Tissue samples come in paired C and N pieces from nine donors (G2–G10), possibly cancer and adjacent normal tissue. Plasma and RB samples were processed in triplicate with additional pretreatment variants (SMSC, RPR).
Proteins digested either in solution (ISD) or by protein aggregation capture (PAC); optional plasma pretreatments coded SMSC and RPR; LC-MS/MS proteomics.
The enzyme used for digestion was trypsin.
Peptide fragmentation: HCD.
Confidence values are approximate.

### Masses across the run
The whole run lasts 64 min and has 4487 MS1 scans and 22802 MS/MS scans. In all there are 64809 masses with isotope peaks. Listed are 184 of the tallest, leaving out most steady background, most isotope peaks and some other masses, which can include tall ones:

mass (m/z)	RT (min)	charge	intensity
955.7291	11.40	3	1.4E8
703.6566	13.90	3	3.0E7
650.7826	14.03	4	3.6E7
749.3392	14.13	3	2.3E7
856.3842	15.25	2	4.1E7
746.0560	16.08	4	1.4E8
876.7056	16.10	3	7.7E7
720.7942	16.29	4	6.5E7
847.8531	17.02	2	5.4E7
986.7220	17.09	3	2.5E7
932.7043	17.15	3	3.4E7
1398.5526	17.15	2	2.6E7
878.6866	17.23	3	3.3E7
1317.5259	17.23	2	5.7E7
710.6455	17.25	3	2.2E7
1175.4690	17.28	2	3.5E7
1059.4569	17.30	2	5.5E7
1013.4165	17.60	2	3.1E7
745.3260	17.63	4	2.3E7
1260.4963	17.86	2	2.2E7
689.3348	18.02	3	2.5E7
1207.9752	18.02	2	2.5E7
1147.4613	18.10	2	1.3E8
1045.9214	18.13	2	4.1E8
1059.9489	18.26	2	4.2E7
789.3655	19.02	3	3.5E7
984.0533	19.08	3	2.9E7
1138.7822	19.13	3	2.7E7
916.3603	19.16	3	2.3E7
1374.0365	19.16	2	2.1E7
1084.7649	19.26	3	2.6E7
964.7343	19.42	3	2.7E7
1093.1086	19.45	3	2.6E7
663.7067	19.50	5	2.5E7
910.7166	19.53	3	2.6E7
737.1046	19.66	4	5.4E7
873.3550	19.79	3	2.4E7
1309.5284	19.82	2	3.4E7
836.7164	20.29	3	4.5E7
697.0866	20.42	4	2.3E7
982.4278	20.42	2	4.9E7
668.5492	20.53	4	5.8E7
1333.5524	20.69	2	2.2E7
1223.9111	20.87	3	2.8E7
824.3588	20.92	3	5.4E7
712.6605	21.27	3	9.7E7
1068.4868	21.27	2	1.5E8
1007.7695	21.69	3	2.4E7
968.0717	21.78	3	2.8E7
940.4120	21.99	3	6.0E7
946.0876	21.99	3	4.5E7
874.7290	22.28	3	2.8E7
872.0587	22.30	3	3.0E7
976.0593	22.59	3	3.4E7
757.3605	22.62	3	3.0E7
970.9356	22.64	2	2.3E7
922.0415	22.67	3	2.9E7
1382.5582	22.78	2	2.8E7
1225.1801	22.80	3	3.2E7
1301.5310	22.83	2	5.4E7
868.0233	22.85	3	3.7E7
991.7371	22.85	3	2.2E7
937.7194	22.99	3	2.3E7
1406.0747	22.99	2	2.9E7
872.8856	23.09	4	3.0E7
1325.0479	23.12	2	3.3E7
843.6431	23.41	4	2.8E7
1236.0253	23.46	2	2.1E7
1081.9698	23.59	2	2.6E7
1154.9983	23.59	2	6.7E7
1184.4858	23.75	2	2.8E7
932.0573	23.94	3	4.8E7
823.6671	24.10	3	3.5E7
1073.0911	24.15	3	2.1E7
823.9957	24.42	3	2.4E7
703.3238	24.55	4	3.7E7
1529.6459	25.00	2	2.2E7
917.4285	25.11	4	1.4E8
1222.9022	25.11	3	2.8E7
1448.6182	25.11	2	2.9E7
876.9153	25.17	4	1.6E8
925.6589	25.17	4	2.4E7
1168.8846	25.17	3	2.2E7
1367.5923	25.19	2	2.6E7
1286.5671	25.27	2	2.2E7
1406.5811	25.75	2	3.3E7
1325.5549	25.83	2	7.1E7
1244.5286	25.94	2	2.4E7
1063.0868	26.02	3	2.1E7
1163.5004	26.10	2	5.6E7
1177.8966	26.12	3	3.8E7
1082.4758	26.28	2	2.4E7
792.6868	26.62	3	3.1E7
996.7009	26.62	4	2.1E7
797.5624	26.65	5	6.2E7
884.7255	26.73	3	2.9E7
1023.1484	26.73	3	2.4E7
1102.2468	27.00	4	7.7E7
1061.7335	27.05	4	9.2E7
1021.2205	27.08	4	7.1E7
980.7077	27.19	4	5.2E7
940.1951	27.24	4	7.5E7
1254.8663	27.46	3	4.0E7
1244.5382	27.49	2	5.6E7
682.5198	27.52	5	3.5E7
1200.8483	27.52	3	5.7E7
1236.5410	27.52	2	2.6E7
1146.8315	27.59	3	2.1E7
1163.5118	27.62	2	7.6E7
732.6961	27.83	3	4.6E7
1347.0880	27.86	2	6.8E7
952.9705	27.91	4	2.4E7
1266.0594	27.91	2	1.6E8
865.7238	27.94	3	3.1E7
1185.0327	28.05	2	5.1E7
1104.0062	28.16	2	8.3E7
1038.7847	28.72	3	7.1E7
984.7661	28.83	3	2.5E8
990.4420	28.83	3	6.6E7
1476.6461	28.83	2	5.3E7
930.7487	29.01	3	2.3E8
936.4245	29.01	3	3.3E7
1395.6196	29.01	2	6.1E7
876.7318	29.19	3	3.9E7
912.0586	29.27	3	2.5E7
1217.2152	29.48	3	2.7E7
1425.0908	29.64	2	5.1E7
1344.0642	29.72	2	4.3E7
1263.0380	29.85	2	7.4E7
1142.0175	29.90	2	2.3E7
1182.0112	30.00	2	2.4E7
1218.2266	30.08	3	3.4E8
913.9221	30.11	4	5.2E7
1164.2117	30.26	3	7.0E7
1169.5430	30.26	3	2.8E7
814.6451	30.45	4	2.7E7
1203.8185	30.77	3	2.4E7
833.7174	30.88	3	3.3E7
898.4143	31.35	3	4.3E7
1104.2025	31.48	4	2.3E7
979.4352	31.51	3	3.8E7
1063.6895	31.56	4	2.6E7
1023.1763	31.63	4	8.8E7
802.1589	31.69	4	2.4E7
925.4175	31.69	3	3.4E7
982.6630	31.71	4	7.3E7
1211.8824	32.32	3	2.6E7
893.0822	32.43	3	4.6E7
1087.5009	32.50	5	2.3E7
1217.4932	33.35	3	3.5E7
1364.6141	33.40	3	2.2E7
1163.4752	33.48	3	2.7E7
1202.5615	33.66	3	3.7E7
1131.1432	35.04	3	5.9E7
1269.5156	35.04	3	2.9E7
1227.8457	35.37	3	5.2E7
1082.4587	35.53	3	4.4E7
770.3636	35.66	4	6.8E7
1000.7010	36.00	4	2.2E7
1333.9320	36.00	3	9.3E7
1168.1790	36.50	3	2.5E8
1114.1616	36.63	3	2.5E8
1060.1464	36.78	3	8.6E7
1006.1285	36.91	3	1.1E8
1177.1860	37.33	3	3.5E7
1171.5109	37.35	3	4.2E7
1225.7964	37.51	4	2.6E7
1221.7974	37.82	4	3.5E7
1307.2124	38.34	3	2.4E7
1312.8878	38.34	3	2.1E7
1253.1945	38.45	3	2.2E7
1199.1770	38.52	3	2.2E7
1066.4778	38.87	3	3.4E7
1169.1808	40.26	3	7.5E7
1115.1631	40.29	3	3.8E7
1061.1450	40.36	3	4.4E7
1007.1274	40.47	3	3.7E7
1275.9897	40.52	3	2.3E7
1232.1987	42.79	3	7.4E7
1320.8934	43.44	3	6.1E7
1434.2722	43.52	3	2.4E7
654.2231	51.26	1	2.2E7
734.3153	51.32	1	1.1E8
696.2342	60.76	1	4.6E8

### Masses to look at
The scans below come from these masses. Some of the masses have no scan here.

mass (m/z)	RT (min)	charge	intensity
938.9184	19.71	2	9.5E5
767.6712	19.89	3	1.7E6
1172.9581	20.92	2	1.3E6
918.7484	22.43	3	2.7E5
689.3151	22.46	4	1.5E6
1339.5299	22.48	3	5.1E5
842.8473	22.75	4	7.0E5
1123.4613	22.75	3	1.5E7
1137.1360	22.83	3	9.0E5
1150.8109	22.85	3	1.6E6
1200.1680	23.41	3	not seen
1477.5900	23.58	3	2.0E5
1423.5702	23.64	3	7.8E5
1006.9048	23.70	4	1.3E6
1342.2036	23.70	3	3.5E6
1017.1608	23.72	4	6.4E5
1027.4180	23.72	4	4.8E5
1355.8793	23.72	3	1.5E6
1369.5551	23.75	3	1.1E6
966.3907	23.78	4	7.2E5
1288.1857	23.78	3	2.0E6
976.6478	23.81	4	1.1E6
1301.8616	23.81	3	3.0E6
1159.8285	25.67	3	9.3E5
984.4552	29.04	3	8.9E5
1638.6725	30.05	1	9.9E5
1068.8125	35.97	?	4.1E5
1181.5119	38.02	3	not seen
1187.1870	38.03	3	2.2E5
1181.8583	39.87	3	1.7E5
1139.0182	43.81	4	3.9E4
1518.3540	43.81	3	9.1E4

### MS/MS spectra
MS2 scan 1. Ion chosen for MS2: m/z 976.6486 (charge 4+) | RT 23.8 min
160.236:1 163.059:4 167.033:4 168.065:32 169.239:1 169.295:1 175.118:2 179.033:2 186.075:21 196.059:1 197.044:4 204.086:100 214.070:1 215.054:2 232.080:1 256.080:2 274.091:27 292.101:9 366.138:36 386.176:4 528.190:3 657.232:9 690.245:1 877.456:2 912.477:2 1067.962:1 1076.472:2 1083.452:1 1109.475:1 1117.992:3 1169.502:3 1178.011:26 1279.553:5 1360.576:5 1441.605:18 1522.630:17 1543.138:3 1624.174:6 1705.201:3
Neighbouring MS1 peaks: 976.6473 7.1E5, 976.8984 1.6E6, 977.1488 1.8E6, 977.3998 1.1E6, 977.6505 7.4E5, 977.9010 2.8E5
Peptide call: no peptide assigned

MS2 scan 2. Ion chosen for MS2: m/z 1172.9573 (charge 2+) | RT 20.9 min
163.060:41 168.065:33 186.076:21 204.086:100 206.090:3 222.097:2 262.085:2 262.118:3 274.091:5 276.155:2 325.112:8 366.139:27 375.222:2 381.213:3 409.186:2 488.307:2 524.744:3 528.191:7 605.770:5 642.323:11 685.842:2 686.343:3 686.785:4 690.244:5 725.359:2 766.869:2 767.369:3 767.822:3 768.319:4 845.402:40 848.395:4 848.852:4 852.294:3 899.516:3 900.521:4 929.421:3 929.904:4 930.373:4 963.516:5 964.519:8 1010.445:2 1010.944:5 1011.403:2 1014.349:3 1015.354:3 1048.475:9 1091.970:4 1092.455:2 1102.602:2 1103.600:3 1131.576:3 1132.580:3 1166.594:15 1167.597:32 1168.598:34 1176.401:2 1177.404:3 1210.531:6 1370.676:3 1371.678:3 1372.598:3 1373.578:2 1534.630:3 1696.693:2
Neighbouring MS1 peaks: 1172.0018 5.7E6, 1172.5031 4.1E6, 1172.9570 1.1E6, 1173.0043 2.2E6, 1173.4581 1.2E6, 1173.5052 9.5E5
Peptide call: no confident match

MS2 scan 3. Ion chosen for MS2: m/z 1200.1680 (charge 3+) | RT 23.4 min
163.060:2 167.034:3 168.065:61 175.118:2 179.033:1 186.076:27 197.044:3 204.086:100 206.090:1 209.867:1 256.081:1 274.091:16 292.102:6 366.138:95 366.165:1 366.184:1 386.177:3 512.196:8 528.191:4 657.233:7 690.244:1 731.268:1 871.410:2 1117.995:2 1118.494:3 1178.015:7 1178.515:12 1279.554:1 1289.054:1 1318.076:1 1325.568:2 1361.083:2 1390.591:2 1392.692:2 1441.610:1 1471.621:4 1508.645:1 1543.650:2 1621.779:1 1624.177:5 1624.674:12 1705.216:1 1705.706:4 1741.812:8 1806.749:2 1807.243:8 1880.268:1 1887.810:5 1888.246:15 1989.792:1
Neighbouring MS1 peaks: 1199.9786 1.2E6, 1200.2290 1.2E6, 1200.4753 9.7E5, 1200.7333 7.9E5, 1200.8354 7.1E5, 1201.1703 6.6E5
Peptide call: no confident match

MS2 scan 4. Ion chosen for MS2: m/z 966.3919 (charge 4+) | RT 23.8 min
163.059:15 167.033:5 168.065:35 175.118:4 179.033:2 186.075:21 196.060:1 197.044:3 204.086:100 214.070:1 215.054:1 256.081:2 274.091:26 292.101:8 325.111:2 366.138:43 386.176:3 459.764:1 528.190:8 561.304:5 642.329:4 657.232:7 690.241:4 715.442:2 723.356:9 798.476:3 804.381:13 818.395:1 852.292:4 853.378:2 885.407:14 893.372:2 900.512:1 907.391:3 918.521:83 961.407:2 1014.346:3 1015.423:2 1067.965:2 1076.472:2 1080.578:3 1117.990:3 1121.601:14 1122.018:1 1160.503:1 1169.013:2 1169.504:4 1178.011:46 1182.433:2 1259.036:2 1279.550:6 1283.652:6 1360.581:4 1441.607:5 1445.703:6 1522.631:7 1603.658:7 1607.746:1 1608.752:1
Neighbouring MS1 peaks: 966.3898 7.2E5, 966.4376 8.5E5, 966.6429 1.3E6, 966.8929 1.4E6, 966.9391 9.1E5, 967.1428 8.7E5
Peptide call: RNDAGSYEC[+57.0215]EIQNPASAN[+1710.5977]R
Confidence: 0.90
Could also be: none
Assigned peaks: HexNAc (204.086), Y1^2+ (1178.011), HexHexNAc (366.138), HexNAc-2H2O (168.065), NeuAc-H2O (274.091), HexNAc-H2O (186.075), Hex2HexNAc (528.190), NeuAc (292.101), Y5^2+ (1522.631), HexHexNAcNeuAc (657.232), Y2^2+ (1279.550), Y4^2+ (1441.607), Y3^2+ (1360.581), y1 (175.118), b3 (386.176), Y3^3+ (907.391), Y4^3+ (961.407), Y0^2+ (1076.472), b10 (1182.433), b8 (893.372), Y5^3+ (1015.423)

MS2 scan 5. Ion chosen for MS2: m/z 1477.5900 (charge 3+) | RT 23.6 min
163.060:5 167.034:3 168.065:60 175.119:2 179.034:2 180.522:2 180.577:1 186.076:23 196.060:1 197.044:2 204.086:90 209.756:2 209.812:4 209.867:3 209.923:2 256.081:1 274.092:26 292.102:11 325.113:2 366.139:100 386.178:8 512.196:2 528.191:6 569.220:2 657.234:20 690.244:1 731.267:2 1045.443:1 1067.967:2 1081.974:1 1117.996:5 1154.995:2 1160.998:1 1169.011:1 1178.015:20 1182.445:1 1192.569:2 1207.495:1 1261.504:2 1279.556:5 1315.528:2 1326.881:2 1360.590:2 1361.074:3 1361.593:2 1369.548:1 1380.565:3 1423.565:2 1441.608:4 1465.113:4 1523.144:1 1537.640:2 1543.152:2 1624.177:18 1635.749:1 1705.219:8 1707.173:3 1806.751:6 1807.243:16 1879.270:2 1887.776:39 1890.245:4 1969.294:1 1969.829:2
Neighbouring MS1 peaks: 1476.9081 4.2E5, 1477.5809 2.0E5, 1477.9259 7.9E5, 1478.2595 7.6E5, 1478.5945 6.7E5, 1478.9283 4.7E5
Peptide call: RNDAGSYEC[+57.0215]EIQNPASANR carrying about 2279 Da of N-glycan of unsettled composition
Confidence: 0.90
Could also be: none
Assigned peaks: HexHexNAc (366.139), HexNAc (204.086), HexNAc-2H2O (168.065), NeuAc-H2O (274.092), HexNAc-H2O (186.076), Y1^2+ (1178.015), HexHexNAcNeuAc (657.234), NeuAc (292.102), b3 (386.178), Hex2HexNAc (528.191), Y2^2+ (1279.556), Y4^2+ (1441.608), y1 (175.119), Y3^2+ (1360.590), b13 (1537.640), b10 (1182.445)

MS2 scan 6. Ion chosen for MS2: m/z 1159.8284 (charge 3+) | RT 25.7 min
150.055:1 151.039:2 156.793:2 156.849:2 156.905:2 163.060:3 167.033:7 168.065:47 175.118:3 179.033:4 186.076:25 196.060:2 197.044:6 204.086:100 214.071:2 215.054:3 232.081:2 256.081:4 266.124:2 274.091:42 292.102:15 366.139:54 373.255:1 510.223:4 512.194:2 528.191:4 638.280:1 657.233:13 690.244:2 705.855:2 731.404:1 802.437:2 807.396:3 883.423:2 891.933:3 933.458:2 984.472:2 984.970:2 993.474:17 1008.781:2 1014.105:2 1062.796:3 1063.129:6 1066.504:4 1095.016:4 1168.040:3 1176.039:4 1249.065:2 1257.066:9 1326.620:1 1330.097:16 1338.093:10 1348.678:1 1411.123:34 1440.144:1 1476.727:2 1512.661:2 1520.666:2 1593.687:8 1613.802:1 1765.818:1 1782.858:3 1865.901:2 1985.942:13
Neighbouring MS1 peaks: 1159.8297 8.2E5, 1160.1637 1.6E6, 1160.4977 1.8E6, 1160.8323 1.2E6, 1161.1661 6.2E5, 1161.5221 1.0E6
Peptide call: WWHQQTN[+1694.6027]ATQEVVR
Confidence: 0.90
Could also be: none
Assigned peaks: HexNAc (204.086), HexHexNAc (366.139), HexNAc-2H2O (168.065), NeuAc-H2O (274.091), HexNAc-H2O (186.076), Y1^2+ (993.474), NeuAc (292.102), HexHexNAcNeuAc (657.233), Y1 (1985.942), Y5^2+ (1338.093), Y4^2+ (1257.066), Hex2HexNAc (528.191), b3 (510.223), Y3^2+ (1176.039), Y2^2+ (1095.016), Y1+Fuc^2+ (1066.504), y1 (175.118), Y0^2+ (891.933), Y0 (1782.858), Y2+Fuc^2+ (1168.040), HexHexNAcFuc (512.194), int(HQ) (266.124), y7 (802.437), y12^2+ (705.855), y6 (731.404), y3 (373.255), b4 (638.280)

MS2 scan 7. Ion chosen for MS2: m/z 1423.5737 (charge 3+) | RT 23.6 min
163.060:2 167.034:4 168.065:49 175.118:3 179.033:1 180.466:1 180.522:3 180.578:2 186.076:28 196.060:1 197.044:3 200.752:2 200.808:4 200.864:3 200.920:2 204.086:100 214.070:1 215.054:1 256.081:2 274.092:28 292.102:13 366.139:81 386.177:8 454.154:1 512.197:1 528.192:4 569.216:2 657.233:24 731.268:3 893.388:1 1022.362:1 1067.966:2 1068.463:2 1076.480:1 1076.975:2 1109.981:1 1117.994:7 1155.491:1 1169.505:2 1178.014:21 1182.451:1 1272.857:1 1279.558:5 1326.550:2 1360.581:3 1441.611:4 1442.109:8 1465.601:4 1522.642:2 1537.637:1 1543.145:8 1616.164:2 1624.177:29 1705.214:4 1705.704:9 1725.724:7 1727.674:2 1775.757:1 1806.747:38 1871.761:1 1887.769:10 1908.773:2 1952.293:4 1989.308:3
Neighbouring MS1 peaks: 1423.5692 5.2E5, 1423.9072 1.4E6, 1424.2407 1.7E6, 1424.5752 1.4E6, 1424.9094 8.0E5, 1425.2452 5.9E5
Peptide call: RNDAGSYEC[+57.0215]EIQNPASANR with an N-glycan of about 2117 Da, composition not settled
Confidence: 0.90
Could also be: none
Assigned peaks: HexNAc (204.086), HexHexNAc (366.139), HexNAc-2H2O (168.065), NeuAc-H2O (274.092), HexNAc-H2O (186.076), HexHexNAcNeuAc (657.233), Y1^2+ (1178.014), NeuAc (292.102), b15 (1705.704), b3 (386.177), Y4^2+ isotope (1442.109), Y2^2+ (1279.558), Y4^2+ (1441.611), Hex2HexNAc (528.192), Y3^2+ (1360.581), y1 (175.118), Y5^2+ (1522.642), Y0^2+ isotope (1076.975), b13 (1537.637), b8 (893.388), b10 (1182.451), Y0^2+ (1076.480), b16-NH3 (1775.757)

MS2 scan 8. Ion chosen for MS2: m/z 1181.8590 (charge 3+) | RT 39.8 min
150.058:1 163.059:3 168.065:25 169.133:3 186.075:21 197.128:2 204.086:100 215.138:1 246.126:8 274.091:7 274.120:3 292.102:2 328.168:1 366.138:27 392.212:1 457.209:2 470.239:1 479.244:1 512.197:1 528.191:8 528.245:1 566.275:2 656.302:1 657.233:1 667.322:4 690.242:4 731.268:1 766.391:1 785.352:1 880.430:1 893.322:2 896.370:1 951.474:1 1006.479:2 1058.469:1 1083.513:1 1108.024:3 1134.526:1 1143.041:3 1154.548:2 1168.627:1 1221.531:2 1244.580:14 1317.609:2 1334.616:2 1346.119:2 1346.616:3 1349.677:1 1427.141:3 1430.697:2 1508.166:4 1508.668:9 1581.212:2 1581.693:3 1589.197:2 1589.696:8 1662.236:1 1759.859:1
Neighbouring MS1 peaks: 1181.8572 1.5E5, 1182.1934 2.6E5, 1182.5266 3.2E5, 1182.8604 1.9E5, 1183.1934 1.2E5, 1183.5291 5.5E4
Peptide call: C[+57.0215]IPVMEAQEYIANVTSSSSAK carrying about 1257 Da of N-glycan of unsettled composition, taking the precursor as the M+1 isotope peak
Confidence: 0.90
Could also be: none
Assigned peaks: HexNAc (204.086), HexHexNAc (366.138), HexNAc-2H2O (168.065), HexNAc-H2O (186.075), Y1^2+ (1244.580), Y4^2+ isotope (1508.668), Y5^2+ isotope (1589.696), Hex2HexNAc (528.191), a2 (246.126), y7 (667.322), Y4^2+ (1508.166), Y2^2+ isotope (1346.616), Y0^2+ (1143.041), int(PV-CO) (169.133), Y3^2+ (1427.141), b2 (274.120), y6 (566.275), Y5^2+ (1589.197), int(PVME) (457.209), int(PV) (197.128), y19^2+ (1006.479), b11 (1334.616), b10 (1221.531), Y2^2+ (1346.119), y5 (479.244), int(PVMEA) (528.245), int(PVM) (328.168), y10 (951.474), b9 (1058.469), b4 (470.239), y8 (766.391), y9 (880.430), int(PVMEAQ) (656.302), y4 (392.212)

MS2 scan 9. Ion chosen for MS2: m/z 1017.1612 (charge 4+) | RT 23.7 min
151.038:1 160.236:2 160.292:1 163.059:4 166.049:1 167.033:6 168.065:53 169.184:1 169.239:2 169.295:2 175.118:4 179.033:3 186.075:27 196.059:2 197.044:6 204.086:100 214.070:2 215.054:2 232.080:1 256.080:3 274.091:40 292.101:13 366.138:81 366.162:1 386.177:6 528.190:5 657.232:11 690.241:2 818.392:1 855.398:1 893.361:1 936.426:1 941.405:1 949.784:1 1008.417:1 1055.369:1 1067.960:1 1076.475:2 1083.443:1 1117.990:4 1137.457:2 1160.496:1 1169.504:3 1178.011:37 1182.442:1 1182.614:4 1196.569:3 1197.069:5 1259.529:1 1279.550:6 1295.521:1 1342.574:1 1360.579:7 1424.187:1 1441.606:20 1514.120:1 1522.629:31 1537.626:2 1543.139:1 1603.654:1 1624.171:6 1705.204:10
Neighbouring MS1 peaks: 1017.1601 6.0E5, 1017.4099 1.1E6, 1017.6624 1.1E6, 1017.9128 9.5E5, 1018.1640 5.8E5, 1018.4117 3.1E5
Peptide call: RNDAGSYEC[+57.0215]EIQNPASAN[+1913.6770]R
Confidence: 0.90
Could also be: none
Assigned peaks: HexNAc (204.086), HexHexNAc (366.138), HexNAc-2H2O (168.065), NeuAc-H2O (274.091), Y1^2+ (1178.011), Y5^2+ (1522.629), HexNAc-H2O (186.075), Y4^2+ (1441.606), NeuAc (292.101), HexHexNAcNeuAc (657.232), Y3^2+ (1360.579), Y2^2+ (1279.550), b3 (386.177), Hex2HexNAc (528.190), y1 (175.118), Y0^2+ (1076.475), b13 (1537.626), b10 (1182.442), y17^2+ (941.405), b11 (1295.521)

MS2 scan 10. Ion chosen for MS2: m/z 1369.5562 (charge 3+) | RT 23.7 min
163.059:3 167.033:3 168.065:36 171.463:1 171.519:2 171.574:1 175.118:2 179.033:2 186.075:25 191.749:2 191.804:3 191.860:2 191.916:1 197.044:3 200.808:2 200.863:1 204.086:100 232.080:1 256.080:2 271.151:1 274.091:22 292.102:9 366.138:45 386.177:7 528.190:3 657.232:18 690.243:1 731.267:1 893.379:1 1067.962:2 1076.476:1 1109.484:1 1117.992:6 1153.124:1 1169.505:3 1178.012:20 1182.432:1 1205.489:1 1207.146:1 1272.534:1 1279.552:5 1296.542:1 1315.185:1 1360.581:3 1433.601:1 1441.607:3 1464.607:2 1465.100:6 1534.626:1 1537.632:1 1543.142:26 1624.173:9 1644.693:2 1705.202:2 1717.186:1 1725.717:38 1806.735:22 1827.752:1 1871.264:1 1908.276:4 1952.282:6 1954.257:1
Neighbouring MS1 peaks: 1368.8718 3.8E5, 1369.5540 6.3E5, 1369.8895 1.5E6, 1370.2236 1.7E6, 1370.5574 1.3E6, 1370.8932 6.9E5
Peptide call: RNDAGSYEC[+57.0215]EIQNPASAN[+1954.7036]R
Confidence: 0.90
Could also be: none
Assigned peaks: HexNAc (204.086), HexHexNAc (366.138), HexNAc-2H2O (168.065), HexNAc-H2O (186.075), NeuAc-H2O (274.091), Y1^2+ (1178.012), HexHexNAcNeuAc (657.232), NeuAc (292.102), b3 (386.177), Y2^2+ (1279.552), Hex2HexNAc (528.190), Y3^2+ (1360.581), Y4^2+ (1441.607), y1 (175.118), Y0^2+ (1076.476), b13 (1537.632), b10 (1182.432), b8 (893.379), b2 (271.151)

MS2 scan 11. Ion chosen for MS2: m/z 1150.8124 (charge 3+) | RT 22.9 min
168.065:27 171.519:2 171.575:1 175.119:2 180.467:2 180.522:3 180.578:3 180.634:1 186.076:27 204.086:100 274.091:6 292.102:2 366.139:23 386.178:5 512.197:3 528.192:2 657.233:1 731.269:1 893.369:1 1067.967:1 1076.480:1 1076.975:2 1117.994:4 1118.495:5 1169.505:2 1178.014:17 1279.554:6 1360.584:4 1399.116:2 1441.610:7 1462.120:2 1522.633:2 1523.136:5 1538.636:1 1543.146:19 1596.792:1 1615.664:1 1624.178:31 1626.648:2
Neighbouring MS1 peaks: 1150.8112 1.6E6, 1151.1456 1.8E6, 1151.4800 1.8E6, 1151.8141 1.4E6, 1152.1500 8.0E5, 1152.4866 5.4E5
Peptide call: unassigned

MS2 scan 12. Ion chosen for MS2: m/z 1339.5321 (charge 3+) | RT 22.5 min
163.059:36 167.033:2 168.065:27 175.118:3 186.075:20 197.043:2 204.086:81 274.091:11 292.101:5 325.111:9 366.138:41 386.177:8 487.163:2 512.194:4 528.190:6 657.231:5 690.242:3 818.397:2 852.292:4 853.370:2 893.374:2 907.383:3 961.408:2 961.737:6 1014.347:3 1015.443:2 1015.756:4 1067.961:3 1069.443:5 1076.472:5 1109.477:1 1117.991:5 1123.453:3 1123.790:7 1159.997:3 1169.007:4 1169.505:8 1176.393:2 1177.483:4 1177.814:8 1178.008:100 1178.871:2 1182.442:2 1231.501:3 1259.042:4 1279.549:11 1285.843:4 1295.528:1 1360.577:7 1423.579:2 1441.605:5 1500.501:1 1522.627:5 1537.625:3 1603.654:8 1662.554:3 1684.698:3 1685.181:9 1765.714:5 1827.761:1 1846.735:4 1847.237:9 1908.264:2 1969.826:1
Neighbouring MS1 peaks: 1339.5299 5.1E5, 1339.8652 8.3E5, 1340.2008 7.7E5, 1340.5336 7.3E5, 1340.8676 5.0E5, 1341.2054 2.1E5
Peptide call: RNDAGSYEC[+57.0215]EIQNPASANR with an N-glycan of about 1865 Da, composition not settled
Confidence: 0.90
Could also be: none
Assigned peaks: Y1^2+ (1178.008), HexNAc (204.086), HexHexNAc (366.138), HexNAc-2H2O (168.065), HexNAc-H2O (186.075), Y2^2+ (1279.549), b3 (386.177), Y3^2+ (1360.577), Hex2HexNAc (528.190), Y4^3+ isotope (961.737), Y4^2+ (1441.605), Y0^2+ (1076.472), Y5^2+ (1522.627), y1 (175.118), b13 (1537.625), Y3^3+ (907.383), Y4^3+ (961.408), b8 (893.374), b10 (1182.442), b15^2+ (853.370), b12 (1423.579), b11 (1295.528)

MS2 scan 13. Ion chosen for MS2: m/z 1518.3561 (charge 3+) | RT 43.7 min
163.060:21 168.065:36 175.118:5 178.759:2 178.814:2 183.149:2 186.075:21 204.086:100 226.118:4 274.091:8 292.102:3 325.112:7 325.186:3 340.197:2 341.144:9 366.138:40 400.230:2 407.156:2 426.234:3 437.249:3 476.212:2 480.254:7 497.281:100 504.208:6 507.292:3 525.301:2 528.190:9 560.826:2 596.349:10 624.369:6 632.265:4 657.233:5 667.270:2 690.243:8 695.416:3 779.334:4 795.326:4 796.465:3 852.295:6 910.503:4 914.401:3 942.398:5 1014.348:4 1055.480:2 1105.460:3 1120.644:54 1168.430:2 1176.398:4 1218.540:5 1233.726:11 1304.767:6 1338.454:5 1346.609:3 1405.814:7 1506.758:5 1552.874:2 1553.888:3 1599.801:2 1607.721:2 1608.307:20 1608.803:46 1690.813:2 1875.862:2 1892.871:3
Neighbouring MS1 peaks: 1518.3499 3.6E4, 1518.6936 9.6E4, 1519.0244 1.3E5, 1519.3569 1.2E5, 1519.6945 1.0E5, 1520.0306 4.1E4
Peptide call: YPQDYQFYIQNFTALPLNTVVPPQR carrying about 1541 Da of N-glycan of unsettled composition
Confidence: 0.90
Could also be: none
Assigned peaks: y4 (497.281), HexNAc (204.086), y10 (1120.644), Y1^2+ isotope (1608.803), HexHexNAc (366.138), HexNAc-2H2O (168.065), HexNAc-H2O (186.075), Y1^2+ (1608.307), y11 (1233.726), y5 (596.349), int(PQD) (341.144), Hex2HexNAc (528.190), y13 (1405.814), y4-NH3 (480.254), y12 (1304.767), int(PLNTVV) (624.369), b4 (504.208), b9 (1218.540), b7 (942.398), y1 (175.118), Y0^2+ (1506.758), int(PQDYQ) (632.265), int(PQ) (226.118), b6 (795.326), int(PQDYQF) (779.334), y8 (910.503), b8 (1105.460), b15 (1892.871), y7 (796.465), y6 (695.416), y14 isotope (1553.888), int(PLN) (325.186), a7 (914.401), b10 (1346.609), int(PLNT) (426.234), y14 (1552.874), y3 (400.230), b15-NH3 (1875.862), int(PLNTV) (525.301), y10^2+ (560.826), int(QDY) (407.156), b5 (667.270), b12 (1607.721), a4 (476.212)

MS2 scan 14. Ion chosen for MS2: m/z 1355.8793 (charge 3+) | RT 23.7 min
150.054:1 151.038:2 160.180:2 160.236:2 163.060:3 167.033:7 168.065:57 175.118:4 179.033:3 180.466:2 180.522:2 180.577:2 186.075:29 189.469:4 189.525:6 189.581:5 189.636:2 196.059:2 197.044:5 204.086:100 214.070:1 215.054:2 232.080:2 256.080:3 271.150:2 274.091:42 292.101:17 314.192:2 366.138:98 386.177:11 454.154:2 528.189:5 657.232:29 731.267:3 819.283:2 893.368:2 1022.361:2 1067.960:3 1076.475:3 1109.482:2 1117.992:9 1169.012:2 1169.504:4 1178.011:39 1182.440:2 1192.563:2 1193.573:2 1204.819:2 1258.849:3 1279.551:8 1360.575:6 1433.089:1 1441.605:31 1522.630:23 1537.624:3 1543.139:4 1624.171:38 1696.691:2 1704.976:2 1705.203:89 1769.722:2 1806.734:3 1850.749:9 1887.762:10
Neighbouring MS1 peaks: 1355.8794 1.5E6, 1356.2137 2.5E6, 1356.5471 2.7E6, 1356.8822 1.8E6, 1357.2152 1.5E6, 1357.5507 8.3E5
Peptide call: RNDAGSYEC[+57.0215]EIQNPASAN[+1913.6770]R
Confidence: 0.90
Could also be: none
Assigned peaks: HexNAc (204.086), HexHexNAc (366.138), HexNAc-2H2O (168.065), NeuAc-H2O (274.091), Y1^2+ (1178.011), Y4^2+ (1441.605), HexNAc-H2O (186.075), HexHexNAcNeuAc (657.232), Y5^2+ (1522.630), NeuAc (292.101), b3 (386.177), Y2^2+ (1279.551), Y3^2+ (1360.575), Hex2HexNAc (528.189), y1 (175.118), Y0^2+ (1076.475), b13 (1537.624), b2 (271.150), b10 (1182.440), b8 (893.368)

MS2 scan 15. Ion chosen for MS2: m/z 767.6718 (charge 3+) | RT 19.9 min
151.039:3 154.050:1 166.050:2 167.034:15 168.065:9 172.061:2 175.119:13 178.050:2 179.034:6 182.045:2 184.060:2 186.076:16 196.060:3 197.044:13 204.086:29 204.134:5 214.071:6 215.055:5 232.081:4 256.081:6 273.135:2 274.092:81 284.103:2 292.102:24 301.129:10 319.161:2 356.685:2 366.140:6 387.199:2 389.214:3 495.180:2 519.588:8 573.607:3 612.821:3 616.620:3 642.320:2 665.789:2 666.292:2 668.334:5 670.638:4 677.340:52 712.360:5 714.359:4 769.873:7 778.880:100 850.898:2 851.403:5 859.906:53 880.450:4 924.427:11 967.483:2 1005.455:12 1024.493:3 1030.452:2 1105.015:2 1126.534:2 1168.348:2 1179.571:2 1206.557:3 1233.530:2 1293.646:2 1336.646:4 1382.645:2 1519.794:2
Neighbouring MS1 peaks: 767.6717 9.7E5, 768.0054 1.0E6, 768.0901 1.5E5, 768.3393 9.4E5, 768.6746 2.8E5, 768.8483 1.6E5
Peptide call: ETRSPAPPEVDR with O-linked sugar of composition HexNAc1Hex1NeuAc2 (+947.323 Da) (unlocalised)
Confidence: 0.90
Could also be: none
Assigned peaks: Y1^2+ (778.880), NeuAc-H2O (274.092), Y0^2+ (677.340), HexNAc (204.086), NeuAc (292.102), HexNAc-H2O (186.076), y1 (175.119), HexNAc-2H2O (168.065), Y1^3+ (519.588), HexHexNAc (366.140), y6 (712.360), y8 (880.450), y11^2+ (612.821), y3 (389.214), y6^2+ (356.685), b11 (1179.571), b3 (387.199), b6 (642.320), y9 (967.483)

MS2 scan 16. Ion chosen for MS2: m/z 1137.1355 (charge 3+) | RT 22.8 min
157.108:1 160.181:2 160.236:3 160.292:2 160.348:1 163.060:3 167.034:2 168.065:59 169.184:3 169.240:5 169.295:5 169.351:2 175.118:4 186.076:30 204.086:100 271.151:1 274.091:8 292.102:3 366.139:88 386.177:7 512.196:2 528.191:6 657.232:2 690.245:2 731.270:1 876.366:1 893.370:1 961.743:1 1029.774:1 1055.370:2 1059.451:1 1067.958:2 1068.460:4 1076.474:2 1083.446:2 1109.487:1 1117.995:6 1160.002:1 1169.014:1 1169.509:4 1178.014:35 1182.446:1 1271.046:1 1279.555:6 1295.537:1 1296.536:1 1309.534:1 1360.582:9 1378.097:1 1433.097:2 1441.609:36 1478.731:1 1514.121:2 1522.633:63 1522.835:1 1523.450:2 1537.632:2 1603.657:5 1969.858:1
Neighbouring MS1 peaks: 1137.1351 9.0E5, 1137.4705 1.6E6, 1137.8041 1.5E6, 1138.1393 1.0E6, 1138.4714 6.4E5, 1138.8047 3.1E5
Peptide call: RNDAGSYEC[+57.0215]EIQNPASANR, glycosylated (about 1257 Da of glycan, composition uncertain)
Confidence: 0.90
Could also be: none
Assigned peaks: HexNAc (204.086), HexHexNAc (366.139), Y5^2+ (1522.633), HexNAc-2H2O (168.065), Y4^2+ (1441.609), Y1^2+ (1178.014), HexNAc-H2O (186.076), Y3^2+ (1360.582), b3 (386.177), Y2^2+ (1279.555), Hex2HexNAc (528.191), y1 (175.118), Y0^2+ (1076.474), b13 (1537.632), b2 (271.151), b10 (1182.446), y1-H2O (157.108), b8 (893.370), b11 isotope (1296.536), b11 (1295.537)

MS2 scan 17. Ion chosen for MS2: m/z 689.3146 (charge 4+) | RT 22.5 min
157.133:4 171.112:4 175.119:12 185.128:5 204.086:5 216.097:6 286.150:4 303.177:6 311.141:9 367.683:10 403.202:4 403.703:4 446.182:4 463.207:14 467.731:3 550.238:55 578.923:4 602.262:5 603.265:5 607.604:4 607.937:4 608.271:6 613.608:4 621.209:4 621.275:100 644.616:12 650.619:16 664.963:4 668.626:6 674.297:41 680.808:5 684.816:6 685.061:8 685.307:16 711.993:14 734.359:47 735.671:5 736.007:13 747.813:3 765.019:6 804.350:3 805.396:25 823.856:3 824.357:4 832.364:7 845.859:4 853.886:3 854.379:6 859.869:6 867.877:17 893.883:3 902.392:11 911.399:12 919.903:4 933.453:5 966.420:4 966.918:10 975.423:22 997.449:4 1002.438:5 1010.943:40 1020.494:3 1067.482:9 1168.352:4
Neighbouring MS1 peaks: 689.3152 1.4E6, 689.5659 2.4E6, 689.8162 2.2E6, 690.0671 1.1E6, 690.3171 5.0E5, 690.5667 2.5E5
Peptide call: IGNNGQIHYDHQNDGASQALASC[+57.0215]QR
Confidence: 0.90
Could also be: none
Assigned peaks: y5 (621.275), y4 (550.238), y6 (734.359), b19^3+ (674.297), b19^2+ (1010.943), y7 (805.396), b18^2+ (975.423), b16^2+ (867.877), b18^3+ (650.619), parent-NH3^4+ isotope (685.307), y3 (463.207), b20^3+ (711.993), b21^3+ isotope (736.007), y1 (175.119), b17^2+ (911.399), b17-H2O^2+ (902.392), b18-NH3^2+ (966.918), y6^2+ (367.683), b20^2+ (1067.482), y5^2+ (311.141), parent-NH3^4+ (685.061), b15^2+ (832.364), int(SQ) (216.097), y2 (303.177), parent-H2O^4+ (684.816), b17^3+ isotope (608.271), b12-NH3^2+ (680.808), b21^3+ (735.671), b19-NH3^2+ (1002.438), y8 (933.453), y5-H2O (603.265), int(AL) (185.128), b17^3+ (607.937), y2-NH3 (286.150), b2 (171.112), b18-H2O^2+ (966.420), b15-NH3^2+ isotope (824.357), b16^3+ (578.923), int(AL-CO) (157.133), y3-NH3 (446.182), y7^2+ isotope (403.703), y7^2+ (403.202), y9 (1020.494), b15-NH3^2+ (823.856)

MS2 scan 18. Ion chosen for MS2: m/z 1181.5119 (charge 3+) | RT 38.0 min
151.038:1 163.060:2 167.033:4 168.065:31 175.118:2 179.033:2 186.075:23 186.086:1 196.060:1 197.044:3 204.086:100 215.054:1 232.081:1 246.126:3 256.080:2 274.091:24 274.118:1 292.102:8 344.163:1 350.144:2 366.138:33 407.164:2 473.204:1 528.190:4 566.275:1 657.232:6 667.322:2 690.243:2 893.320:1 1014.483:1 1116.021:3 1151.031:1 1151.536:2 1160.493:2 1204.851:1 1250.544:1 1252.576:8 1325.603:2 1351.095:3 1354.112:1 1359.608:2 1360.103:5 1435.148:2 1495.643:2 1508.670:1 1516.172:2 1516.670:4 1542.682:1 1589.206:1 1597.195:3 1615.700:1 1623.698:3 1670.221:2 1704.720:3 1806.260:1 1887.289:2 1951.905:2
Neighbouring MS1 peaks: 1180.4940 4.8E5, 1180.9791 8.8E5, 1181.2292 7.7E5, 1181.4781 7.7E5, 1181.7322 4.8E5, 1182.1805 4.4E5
Peptide call: no peptide assigned

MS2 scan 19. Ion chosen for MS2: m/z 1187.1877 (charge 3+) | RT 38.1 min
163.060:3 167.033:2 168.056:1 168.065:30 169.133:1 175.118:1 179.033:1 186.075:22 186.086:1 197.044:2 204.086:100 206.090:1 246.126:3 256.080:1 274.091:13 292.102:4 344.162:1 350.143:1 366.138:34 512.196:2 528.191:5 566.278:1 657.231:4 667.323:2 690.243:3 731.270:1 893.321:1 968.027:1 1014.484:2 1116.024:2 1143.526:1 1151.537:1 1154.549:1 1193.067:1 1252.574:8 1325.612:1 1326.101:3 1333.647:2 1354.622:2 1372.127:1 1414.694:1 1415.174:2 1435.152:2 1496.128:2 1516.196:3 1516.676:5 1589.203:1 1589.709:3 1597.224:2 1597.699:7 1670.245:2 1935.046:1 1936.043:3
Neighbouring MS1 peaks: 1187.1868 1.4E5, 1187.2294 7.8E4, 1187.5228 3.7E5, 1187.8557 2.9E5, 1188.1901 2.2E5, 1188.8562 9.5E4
Peptide call: unidentified

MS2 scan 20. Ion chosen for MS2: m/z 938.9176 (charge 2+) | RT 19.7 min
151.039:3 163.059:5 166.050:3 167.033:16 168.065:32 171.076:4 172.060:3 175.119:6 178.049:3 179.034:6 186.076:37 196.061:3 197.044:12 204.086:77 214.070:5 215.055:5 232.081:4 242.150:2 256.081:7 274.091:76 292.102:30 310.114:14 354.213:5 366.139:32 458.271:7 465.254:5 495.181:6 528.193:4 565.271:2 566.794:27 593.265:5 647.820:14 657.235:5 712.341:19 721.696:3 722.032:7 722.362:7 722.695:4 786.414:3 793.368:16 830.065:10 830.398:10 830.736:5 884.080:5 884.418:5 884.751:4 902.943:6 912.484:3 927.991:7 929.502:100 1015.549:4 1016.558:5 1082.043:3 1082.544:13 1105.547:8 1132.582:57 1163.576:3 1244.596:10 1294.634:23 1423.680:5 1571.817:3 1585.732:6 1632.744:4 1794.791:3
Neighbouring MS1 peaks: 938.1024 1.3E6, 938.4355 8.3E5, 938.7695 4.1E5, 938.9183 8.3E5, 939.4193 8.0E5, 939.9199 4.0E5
Peptide call: none found

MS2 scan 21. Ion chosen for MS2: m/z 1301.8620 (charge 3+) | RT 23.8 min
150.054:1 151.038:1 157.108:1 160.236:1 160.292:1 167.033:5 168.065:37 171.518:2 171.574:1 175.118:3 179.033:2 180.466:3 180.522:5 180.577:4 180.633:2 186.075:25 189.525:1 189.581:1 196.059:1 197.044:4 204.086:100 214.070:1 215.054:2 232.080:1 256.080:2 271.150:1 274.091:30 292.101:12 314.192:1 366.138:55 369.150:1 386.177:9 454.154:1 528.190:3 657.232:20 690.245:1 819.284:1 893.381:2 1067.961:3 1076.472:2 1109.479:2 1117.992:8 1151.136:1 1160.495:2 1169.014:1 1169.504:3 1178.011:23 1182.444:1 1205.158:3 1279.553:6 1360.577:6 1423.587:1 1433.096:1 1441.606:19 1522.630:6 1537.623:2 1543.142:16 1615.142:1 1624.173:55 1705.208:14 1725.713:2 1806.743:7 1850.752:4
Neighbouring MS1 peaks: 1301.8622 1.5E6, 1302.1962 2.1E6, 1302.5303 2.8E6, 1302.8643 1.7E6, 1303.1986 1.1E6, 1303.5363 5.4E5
Peptide call: RNDAGSYEC[+57.0215]EIQNPASAN[+1751.6242]R
Confidence: 0.90
Could also be: none
Assigned peaks: HexNAc (204.086), HexHexNAc (366.138), HexNAc-2H2O (168.065), NeuAc-H2O (274.091), HexNAc-H2O (186.075), Y1^2+ (1178.011), HexHexNAcNeuAc (657.232), Y4^2+ (1441.606), NeuAc (292.101), b3 (386.177), Y3^2+ (1360.577), Y2^2+ (1279.553), Y5^2+ (1522.630), y1 (175.118), Hex2HexNAc (528.190), b13 (1537.623), Y0^2+ (1076.472), b10 (1182.444), b3-NH3 (369.150), y1-H2O (157.108), b2 (271.150), b12 (1423.587)

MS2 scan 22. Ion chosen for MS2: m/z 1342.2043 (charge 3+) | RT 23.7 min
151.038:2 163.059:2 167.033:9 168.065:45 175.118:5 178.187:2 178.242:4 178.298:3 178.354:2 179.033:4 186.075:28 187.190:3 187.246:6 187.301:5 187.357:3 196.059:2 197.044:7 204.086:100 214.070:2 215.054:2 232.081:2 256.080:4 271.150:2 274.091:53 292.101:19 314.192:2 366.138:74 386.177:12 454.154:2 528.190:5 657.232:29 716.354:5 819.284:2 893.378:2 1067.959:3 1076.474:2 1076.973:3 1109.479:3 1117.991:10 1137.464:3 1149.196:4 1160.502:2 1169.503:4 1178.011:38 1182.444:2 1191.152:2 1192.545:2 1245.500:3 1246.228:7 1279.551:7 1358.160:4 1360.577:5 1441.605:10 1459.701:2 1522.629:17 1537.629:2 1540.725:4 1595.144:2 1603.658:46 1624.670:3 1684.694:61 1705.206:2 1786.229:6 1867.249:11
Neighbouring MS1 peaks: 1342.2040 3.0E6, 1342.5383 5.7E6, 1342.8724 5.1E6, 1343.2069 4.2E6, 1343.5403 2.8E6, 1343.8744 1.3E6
Peptide call: RNDAGSYEC[+57.0215]EIQNPASAN[+1872.6505]R
Confidence: 0.90
Could also be: none
Assigned peaks: HexNAc (204.086), HexHexNAc (366.138), NeuAc-H2O (274.091), HexNAc-2H2O (168.065), Y1^2+ (1178.011), HexHexNAcNeuAc (657.232), HexNAc-H2O (186.075), NeuAc (292.101), Y5^2+ (1522.629), b3 (386.177), Y4^2+ (1441.605), Y2^2+ (1279.551), Y3^2+ (1360.577), Hex2HexNAc (528.190), y1 (175.118), Y0^2+ isotope (1076.973), b8 (893.378), b13 (1537.629), b2 (271.150), Y0^2+ (1076.474), b10 (1182.444)

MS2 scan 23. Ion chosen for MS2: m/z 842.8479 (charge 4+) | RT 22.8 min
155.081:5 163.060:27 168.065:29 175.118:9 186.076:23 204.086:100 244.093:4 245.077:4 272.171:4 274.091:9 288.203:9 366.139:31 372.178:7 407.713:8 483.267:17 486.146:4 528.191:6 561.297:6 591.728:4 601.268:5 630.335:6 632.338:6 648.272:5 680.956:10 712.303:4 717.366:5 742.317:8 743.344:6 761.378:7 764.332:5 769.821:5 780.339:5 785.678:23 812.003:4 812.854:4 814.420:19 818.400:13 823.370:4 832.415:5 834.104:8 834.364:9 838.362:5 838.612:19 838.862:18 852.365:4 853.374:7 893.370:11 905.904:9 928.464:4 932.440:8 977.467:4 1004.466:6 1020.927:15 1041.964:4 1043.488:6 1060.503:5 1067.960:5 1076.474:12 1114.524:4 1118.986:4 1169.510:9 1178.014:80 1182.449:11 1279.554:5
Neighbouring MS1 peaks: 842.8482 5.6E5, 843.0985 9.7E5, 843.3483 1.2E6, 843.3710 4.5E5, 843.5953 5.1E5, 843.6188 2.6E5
Peptide call: RNDAGSYEC[+57.0215]EIQNPASANR, glycosylated (about 1216 Da of glycan, composition uncertain)
Confidence: 0.90
Could also be: none
Assigned peaks: HexNAc (204.086), Y1^2+ (1178.014), HexHexNAc (366.139), HexNAc-2H2O (168.065), HexNAc-H2O (186.076), Y1^3+ (785.678), Y0^2+ (1076.474), b10 (1182.449), b8 (893.370), y1 (175.118), b15^2+ (853.374), Hex2HexNAc (528.191), b7 (764.332), Y2^2+ (1279.554), b6 (601.268), b11^2+ (648.272), int(DAG) (244.093), b10^2+ (591.728), b12^2+ (712.303)

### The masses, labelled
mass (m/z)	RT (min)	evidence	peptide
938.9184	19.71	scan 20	unassigned
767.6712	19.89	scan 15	ETRSPAPPEVDR plus O-linked sugar of composition HexNAc1Hex1NeuAc2 (+947.323 Da), site not determined
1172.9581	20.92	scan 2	unassigned
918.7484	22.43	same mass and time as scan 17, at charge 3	IGNNGQIHYDHQNDGASQALASC[+57.0215]QR
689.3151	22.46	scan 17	IGNNGQIHYDHQNDGASQALASC[+57.0215]QR
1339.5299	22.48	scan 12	RNDAGSYEC[+57.0215]EIQNPASANR plus an N-glycan near 1865 Da; its composition is open
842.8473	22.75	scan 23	RNDAGSYEC[+57.0215]EIQNPASANR with an N-glycan of about 1216 Da, composition not settled
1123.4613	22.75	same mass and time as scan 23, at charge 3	RNDAGSYEC[+57.0215]EIQNPASANR carrying about 1216 Da of N-glycan of unsettled composition
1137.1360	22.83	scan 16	RNDAGSYEC[+57.0215]EIQNPASANR carrying about 1257 Da of N-glycan of unsettled composition
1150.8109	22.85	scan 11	unassigned
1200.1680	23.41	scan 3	unassigned
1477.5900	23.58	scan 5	RNDAGSYEC[+57.0215]EIQNPASANR with an N-glycan of about 2279 Da, composition not settled
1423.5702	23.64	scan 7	RNDAGSYEC[+57.0215]EIQNPASANR carrying about 2117 Da of N-glycan of unsettled composition
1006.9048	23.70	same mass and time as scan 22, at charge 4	RNDAGSYEC[+57.0215]EIQNPASAN[+1872.6505]R
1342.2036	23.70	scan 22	RNDAGSYEC[+57.0215]EIQNPASAN[+1872.6505]R
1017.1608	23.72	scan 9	RNDAGSYEC[+57.0215]EIQNPASAN[+1913.6770]R
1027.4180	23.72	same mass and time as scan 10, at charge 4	RNDAGSYEC[+57.0215]EIQNPASAN[+1954.7036]R
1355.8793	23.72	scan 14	RNDAGSYEC[+57.0215]EIQNPASAN[+1913.6770]R
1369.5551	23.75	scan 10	RNDAGSYEC[+57.0215]EIQNPASAN[+1954.7036]R
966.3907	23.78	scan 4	RNDAGSYEC[+57.0215]EIQNPASAN[+1710.5977]R
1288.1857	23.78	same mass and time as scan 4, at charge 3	RNDAGSYEC[+57.0215]EIQNPASAN[+1710.5977]R
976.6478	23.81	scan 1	unassigned
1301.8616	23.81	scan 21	RNDAGSYEC[+57.0215]EIQNPASAN[+1751.6242]R
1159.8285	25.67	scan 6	WWHQQTN[+1694.6027]ATQEVVR
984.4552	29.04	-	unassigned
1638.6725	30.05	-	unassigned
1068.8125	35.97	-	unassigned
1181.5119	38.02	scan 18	unassigned
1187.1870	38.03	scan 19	unassigned
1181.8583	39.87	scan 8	C[+57.0215]IPVMEAQEYIANVTSSSSAK with an N-glycan of about 1257 Da, composition not settled, taking the precursor as the M+1 isotope peak
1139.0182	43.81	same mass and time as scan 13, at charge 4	YPQDYQFYIQNFTALPLNTVVPPQR with an N-glycan of about 1541 Da, composition not settled
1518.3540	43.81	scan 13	YPQDYQFYIQNFTALPLNTVVPPQR plus an N-glycan near 1541 Da; its composition is open